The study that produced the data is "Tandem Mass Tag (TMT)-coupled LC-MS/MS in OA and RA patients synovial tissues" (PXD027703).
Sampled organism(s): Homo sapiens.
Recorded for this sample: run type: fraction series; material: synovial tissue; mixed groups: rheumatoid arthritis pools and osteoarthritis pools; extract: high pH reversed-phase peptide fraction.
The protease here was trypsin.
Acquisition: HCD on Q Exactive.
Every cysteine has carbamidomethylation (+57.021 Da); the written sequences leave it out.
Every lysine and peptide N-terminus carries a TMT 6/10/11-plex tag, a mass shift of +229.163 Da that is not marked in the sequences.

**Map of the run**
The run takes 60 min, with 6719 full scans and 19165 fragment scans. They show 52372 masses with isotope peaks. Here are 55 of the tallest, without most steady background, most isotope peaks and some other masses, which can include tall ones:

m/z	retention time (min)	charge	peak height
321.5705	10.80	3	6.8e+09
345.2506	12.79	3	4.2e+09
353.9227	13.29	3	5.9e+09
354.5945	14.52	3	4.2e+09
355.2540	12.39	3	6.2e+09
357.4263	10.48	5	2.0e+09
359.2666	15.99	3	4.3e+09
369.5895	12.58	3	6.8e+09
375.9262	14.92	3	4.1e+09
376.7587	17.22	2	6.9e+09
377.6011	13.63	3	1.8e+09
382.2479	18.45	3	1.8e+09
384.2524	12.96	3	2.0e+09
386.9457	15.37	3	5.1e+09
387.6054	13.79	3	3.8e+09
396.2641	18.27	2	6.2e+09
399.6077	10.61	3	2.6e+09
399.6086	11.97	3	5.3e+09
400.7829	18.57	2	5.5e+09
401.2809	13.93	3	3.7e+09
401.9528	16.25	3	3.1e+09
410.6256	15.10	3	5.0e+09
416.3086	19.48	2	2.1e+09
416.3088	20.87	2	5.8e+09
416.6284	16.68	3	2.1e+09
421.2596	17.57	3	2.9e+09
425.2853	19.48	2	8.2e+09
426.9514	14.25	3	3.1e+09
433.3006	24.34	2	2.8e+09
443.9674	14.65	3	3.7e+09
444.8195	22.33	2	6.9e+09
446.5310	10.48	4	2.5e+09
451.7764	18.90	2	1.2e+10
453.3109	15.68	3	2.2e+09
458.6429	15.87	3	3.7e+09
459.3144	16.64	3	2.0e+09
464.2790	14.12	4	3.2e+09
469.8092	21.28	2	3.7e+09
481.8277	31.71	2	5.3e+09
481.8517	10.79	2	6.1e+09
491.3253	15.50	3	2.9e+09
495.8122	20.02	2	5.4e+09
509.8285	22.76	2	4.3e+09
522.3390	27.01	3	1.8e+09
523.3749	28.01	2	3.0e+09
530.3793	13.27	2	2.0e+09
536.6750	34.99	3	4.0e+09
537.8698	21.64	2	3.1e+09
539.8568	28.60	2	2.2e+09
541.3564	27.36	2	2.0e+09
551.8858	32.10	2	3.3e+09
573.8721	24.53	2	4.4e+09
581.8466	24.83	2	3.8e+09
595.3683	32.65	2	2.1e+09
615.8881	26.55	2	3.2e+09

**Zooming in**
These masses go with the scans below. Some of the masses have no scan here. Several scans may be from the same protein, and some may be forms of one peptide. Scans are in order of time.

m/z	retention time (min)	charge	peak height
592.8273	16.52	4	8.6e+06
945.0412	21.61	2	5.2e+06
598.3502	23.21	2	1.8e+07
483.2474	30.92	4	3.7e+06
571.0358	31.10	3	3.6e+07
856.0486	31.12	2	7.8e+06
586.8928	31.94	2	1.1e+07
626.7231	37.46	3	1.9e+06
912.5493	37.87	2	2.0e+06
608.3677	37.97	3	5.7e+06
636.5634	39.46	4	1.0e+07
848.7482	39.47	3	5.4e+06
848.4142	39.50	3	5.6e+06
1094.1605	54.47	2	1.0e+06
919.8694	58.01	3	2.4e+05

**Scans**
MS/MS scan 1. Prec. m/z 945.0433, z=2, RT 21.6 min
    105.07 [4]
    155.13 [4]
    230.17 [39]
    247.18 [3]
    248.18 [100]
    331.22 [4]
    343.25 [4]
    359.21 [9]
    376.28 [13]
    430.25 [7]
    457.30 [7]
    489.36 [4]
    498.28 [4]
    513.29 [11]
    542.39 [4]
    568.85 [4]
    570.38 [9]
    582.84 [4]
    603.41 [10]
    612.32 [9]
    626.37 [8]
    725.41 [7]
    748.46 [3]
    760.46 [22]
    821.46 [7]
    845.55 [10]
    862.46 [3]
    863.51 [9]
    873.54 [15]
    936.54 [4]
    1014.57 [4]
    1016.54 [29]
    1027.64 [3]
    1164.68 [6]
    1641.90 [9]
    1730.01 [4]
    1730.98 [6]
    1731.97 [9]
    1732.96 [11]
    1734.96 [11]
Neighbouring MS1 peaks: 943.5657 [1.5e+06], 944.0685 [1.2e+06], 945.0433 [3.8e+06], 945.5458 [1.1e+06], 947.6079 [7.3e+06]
Fragment annotation: -
Peptide: unidentified

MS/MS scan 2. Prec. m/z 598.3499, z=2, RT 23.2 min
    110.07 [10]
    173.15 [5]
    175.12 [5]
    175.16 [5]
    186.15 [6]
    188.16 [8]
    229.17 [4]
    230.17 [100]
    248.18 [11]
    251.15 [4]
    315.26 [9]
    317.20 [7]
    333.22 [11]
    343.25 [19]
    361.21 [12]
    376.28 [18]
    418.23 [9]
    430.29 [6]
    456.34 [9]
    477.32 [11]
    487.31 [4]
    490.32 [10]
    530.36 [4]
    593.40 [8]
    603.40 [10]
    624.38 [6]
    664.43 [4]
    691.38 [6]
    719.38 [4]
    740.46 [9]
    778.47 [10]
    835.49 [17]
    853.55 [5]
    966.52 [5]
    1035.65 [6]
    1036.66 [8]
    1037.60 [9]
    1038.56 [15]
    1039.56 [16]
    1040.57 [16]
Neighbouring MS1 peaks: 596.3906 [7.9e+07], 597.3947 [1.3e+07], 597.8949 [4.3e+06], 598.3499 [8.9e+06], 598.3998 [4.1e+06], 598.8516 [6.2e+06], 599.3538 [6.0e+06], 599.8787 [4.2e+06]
Fragment annotation:
- y1 +K, 376.28
- y2 +T, 477.32
- y5 +PGF, 778.47
- y6 +G, 835.49
- b1 +M, 361.21
- b2 +G, 418.23
- b5 +PGF, 719.38
- a1, 333.22
- a5, 691.38
- whole tag, 230.17
Peptide: MGPGFTK
Estimated confidence: 95%
Source protein: Prostaglandin G/H synthase 1 (PTGS1, P23219)

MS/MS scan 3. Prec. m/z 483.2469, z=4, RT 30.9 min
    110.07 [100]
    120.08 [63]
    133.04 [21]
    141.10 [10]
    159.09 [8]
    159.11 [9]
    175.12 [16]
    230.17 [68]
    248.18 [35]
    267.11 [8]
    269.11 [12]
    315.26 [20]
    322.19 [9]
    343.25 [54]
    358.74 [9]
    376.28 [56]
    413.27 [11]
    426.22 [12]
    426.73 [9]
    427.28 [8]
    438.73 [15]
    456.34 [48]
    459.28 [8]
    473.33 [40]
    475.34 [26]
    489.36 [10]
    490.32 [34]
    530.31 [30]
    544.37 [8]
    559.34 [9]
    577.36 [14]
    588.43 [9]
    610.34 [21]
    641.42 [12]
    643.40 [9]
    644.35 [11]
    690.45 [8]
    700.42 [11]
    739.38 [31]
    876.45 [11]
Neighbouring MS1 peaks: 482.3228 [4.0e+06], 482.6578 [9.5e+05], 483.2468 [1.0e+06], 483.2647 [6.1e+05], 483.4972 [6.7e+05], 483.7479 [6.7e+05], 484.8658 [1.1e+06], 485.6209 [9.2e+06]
Fragment annotation:
- y1 +R, 175.12
- y3 +HN, 426.22
- y5 +AL, 610.34
- y6 +E, 739.38
- y7 +H, 876.45
- y7++, 438.73
- b1 +I, 343.25
- b2 +F, 490.32
- b3 +S, 577.36
- b3-H2O, 559.34
- a1, 315.26
- internal HE, 267.11
- internal MH, 269.11
- internal ALH, 322.19
- imm(H), 110.07
- imm(F), 120.08
- imm(C(cam)), 133.04
- whole tag, 230.17
Peptide: IFSCSVMHEALHNR
Estimated confidence: 99%
Source protein: Immunoglobulin heavy constant gamma 3 (IGHG3, P01860)

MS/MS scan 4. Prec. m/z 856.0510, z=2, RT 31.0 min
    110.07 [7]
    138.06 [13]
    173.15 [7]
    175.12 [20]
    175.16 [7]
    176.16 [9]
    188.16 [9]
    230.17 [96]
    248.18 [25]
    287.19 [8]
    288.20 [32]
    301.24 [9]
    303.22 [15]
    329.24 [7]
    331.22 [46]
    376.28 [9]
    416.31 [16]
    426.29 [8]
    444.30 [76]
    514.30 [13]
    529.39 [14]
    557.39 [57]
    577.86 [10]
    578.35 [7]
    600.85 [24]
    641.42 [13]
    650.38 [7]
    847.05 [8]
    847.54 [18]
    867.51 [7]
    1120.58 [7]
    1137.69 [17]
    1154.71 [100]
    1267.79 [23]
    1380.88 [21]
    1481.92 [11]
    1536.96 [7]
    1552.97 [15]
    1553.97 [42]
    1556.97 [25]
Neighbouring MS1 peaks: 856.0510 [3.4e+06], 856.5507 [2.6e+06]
Fragment annotation:
- y1 +R, 175.12
- y2 +I, 288.20
- y4 +PE, 514.30
- y8, 1154.71
- y8++, 577.86
- y9 +L, 1267.79
- y10 +L, 1380.88
- b1 +T, 331.22
- b2 +L, 444.30
- b3 +L, 557.39
- y8-NH3, 1137.69
- b2-H2O, 426.29
- a1, 303.22
- a2, 416.31
- a3, 529.39
- parent-H2O++, 847.05
- parent-NH3++, 847.54
- internal PVSK, 641.42
- whole tag, 230.17
Peptide: TLLPVSKPEIR
Estimated confidence: 99%
Source protein: Complement C5 (C5, P01031)

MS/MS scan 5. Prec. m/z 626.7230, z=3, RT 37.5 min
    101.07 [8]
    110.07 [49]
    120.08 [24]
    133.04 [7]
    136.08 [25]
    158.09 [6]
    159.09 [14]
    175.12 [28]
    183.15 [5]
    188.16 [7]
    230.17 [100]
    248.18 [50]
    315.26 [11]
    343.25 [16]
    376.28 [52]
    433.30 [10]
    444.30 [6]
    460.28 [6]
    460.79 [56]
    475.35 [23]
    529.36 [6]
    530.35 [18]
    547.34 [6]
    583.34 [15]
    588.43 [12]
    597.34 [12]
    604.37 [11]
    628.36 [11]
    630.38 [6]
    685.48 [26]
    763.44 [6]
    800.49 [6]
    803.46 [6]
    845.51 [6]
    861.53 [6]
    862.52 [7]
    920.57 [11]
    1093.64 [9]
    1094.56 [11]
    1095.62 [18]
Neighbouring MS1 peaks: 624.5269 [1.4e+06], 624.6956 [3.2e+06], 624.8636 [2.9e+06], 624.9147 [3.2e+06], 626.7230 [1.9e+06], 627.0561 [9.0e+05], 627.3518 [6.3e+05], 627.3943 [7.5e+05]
Fragment annotation:
- y1 +K, 376.28
- y2 +V, 475.35
- y3 +L, 588.43
- y4 +P, 685.48
- y5 +C, 845.51
- b4, 920.57
- b4++, 460.79
- b6++ +IC, 597.34
- imm(F), 120.08
- imm(C(cam)), 133.04
- whole tag, 230.17
Peptide: KAFDICPLVK
Estimated confidence: 99%
Source protein: Complement C5 (C5, P01031)

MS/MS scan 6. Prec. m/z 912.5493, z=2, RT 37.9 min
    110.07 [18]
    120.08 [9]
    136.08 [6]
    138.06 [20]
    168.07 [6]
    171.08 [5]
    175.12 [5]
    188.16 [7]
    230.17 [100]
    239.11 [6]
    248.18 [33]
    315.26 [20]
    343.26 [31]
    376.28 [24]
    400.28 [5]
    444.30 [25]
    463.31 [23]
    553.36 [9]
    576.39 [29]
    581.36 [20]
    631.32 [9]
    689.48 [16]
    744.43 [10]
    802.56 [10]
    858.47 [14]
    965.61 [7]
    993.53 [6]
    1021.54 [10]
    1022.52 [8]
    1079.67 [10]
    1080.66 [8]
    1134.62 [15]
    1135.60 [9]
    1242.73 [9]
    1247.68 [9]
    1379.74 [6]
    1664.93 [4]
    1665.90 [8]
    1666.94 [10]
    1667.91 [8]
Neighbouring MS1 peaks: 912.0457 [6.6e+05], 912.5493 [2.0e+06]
Fragment annotation:
- y1 +K, 376.28
- y2 +S, 463.31
- y3 +L, 576.39
- y4 +I, 689.48
- y5 +L, 802.56
- y6 +Y, 965.61
- y7 +N, 1079.67
- y8 +Y, 1242.73
- b1 +I, 343.26
- b2 +T, 444.30
- b3 +H, 581.36
- b4 +Y, 744.43
- b5 +N, 858.47
- b6 +Y, 1021.54
- b7 +L, 1134.62
- a1, 315.26
- a3, 553.36
- internal TH, 239.11
- imm(H), 110.07
- imm(Y), 136.08
- whole tag, 230.17
Peptide: ITHYNYLILSK isolated at M+1
Estimated confidence: 99%
Source protein: Complement C5 (C5, P01031)

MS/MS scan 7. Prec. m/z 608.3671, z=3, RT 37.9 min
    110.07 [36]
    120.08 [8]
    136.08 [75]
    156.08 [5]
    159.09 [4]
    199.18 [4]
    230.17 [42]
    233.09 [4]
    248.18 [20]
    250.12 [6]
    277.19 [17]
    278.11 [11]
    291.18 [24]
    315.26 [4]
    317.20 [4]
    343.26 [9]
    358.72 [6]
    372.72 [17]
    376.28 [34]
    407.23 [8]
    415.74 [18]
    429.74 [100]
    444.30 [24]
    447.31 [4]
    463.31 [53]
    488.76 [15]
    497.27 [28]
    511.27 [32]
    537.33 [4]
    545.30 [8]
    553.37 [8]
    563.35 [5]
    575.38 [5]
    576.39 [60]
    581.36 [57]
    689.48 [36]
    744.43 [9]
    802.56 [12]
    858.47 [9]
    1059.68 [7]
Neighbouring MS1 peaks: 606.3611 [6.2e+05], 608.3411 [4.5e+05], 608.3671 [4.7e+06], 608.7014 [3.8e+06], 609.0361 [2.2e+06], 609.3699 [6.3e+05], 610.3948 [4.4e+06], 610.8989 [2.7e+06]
Fragment annotation:
- y1 +K, 376.28
- y2 +S, 463.31
- y3 +L, 576.39
- y4 +I, 689.48
- y5 +L, 802.56
- b1 +I, 343.26
- b2 +T, 444.30
- b3 +H, 581.36
- b3++, 291.18
- b4 +Y, 744.43
- b4++, 372.72
- b5 +N, 858.47
- b5++, 429.74
- b6++ +Y, 511.27
- b3-H2O, 563.35
- a1, 315.26
- a3, 553.37
- internal YN-CO, 250.12
- internal YN, 278.11
- imm(H), 110.07
- imm(Y), 136.08
- whole tag, 230.17
Peptide: ITHYNYLILSK
Estimated confidence: 99%
Source protein: Complement C5 (C5, P01031)

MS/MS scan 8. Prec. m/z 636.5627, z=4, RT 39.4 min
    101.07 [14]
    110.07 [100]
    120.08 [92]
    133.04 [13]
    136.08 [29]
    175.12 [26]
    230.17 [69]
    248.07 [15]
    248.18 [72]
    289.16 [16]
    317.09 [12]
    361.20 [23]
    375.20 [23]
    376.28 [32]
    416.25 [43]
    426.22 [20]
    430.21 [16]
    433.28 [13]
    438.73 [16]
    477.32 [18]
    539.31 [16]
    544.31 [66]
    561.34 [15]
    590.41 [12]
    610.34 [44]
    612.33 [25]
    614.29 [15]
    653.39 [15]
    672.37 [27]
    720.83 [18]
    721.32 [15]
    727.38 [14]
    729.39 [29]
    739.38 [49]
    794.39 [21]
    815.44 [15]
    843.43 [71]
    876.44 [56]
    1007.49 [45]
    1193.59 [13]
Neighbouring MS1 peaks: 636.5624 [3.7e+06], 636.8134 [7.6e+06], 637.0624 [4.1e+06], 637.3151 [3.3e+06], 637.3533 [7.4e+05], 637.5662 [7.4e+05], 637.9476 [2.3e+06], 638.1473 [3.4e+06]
Against scan 3, this peptide measures about 613.26 Da heavier. The peaks in common include scan 3's y1, y3, y5, y6, y7 and y7++.
Fragment annotation:
- y1 +R, 175.12
- y2 +N, 289.16
- y3 +H, 426.22
- y4 +L, 539.31
- y5 +A, 610.34
- y6 +E, 739.38
- y7 +H, 876.44
- y7++, 438.73
- y8 +M, 1007.49
- y10 +SV, 1193.59
- y12++ +SC, 720.83
- b1 +W, 416.25
- b2 +Q, 544.31
- b3 +Q, 672.37
- b4 +G, 729.39
- b5 +N, 843.43
- y7-NH3++, 430.21
- a5, 815.44
- internal SC, 248.07
- imm(Q), 101.07
- imm(H), 110.07
- imm(F), 120.08
- imm(C(cam)), 133.04
- whole tag, 230.17
Peptide: WQQGNIFSCSVMHEALHNR
Estimated confidence: 99%
Source protein: Immunoglobulin heavy constant gamma 3 (IGHG3, P01860)

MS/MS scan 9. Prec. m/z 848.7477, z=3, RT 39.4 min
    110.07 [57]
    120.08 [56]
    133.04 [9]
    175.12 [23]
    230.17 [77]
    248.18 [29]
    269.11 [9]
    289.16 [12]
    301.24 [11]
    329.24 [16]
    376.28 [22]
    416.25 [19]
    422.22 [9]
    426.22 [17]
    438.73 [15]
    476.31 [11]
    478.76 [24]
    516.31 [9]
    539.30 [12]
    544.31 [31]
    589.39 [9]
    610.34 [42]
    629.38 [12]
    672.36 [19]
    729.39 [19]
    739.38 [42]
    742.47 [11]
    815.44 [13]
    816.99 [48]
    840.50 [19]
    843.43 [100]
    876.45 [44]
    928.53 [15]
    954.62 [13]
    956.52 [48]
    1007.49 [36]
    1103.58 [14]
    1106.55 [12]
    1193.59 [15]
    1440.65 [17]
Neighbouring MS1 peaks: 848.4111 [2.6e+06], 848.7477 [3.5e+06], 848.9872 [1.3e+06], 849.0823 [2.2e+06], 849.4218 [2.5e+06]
Fragment annotation:
- y1 +R, 175.12
- y2 +N, 289.16
- y3 +H, 426.22
- y4 +L, 539.30
- y5 +A, 610.34
- y6 +E, 739.38
- y7 +H, 876.45
- y7++, 438.73
- y8 +M, 1007.49
- y9 +V, 1106.55
- y10 +S, 1193.59
- y12 +SC, 1440.65
- b1 +W, 416.25
- b2 +Q, 544.31
- b4 +QG, 729.39
- b5 +N, 843.43
- b6 +I, 956.52
- b7 +F, 1103.58
- a5, 815.44
- internal MH, 269.11
- imm(H), 110.07
- imm(F), 120.08
- imm(C(cam)), 133.04
- whole tag, 230.17
Peptide: WQQGNIFSCSVMHEALHNR isolated at M+1
Estimated confidence: 99%
Source protein: Immunoglobulin heavy constant gamma 3 (IGHG3, P01860)

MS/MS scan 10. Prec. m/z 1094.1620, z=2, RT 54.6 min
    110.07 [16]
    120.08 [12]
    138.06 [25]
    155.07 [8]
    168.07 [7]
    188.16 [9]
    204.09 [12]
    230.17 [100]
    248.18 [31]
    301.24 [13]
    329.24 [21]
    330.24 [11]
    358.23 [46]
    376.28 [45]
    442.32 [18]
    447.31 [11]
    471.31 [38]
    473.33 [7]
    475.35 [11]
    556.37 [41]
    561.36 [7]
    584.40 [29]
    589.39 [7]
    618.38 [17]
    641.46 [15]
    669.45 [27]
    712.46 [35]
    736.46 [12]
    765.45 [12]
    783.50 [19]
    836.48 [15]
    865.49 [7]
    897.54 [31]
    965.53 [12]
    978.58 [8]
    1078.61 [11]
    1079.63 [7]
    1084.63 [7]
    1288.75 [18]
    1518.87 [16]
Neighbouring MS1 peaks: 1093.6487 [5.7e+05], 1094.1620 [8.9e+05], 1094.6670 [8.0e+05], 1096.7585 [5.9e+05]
Fragment annotation:
- y1 +K, 376.28
- y2 +V, 475.35
- y3 +N, 589.39
- y4 +F, 736.46
- y5 +E, 865.49
- y6 +L, 978.58
- y12, 1518.87
- b1 +V, 329.24
- b2 +L, 442.32
- b3 +N, 556.37
- b4 +L, 669.45
- a1, 301.24
- a4, 641.46
- imm(F), 120.08
- whole tag, 230.17
Peptide: VLNLPSGVTVLEFNVK
Estimated confidence: 99%
Source protein: Complement C5 (C5, P01031)

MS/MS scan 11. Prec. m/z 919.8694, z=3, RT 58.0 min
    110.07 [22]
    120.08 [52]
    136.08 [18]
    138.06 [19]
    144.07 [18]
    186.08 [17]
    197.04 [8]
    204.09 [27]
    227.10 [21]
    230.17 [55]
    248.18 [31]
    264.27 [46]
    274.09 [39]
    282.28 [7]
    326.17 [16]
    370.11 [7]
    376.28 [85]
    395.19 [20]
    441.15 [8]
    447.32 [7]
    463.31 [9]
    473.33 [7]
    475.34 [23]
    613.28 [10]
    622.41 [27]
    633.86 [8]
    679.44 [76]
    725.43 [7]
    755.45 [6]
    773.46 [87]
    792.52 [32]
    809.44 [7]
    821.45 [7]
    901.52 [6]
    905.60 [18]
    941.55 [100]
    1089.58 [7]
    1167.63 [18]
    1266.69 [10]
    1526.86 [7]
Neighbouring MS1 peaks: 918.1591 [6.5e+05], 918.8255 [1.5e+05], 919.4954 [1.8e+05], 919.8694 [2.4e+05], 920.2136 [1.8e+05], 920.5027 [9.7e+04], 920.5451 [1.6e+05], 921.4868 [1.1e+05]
Fragment annotation:
- y1 +K, 376.28
- y2 +V, 475.34
- y3 +F, 622.41
- y4 +G, 679.44
- y5 +L, 792.52
- y6 +I, 905.60
- b5, 773.46
- b7 +PA, 941.55
- b9 +PE, 1167.63
- b5-H2O, 755.45
- internal PE, 227.10
- internal PEV, 326.17
- internal PAPE, 395.19
- internal PEVSEA, 613.28
- imm(F), 120.08
- whole tag, 230.17
Peptide: LTDTLPAPEVSEAVSLILGFVK
Estimated confidence: 90%
Source protein: WD repeat- and FYVE domain-containing protein 4 (WDFY4, Q6ZS81)

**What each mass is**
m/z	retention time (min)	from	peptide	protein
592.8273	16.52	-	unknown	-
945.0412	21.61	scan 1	unknown	-
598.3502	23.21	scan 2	MGPGFTK	PTGS1
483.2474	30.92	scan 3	IFSCSVMHEALHNR	IGHG3
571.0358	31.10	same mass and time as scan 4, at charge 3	TLLPVSKPEIR	C5
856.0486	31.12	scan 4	TLLPVSKPEIR	C5
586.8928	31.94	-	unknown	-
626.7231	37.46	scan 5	KAFDICPLVK	C5
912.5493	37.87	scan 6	ITHYNYLILSK isolated at M+1	C5
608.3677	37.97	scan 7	ITHYNYLILSK	C5
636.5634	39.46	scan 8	WQQGNIFSCSVMHEALHNR	IGHG3
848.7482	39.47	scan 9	WQQGNIFSCSVMHEALHNR isolated at M+1	IGHG3
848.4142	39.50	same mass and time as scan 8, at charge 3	WQQGNIFSCSVMHEALHNR	IGHG3
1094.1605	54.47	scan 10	VLNLPSGVTVLEFNVK	C5
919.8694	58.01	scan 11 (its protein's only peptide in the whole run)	LTDTLPAPEVSEAVSLILGFVK	WDFY4 (rests on one peptide)

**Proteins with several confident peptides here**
- Scans 3, 8 and 9: 2 peptides of Immunoglobulin heavy constant gamma 3 (IGHG3, P01860). These scans cover residues 347-365 of its 446 residues.
- Scans 4, 5, 6, 7 and 10: 4 peptides of Complement C5 (C5, P01031). These scans cover residues 421-436, 496-506, 756-766 and 1154-1163 of its 1676 residues.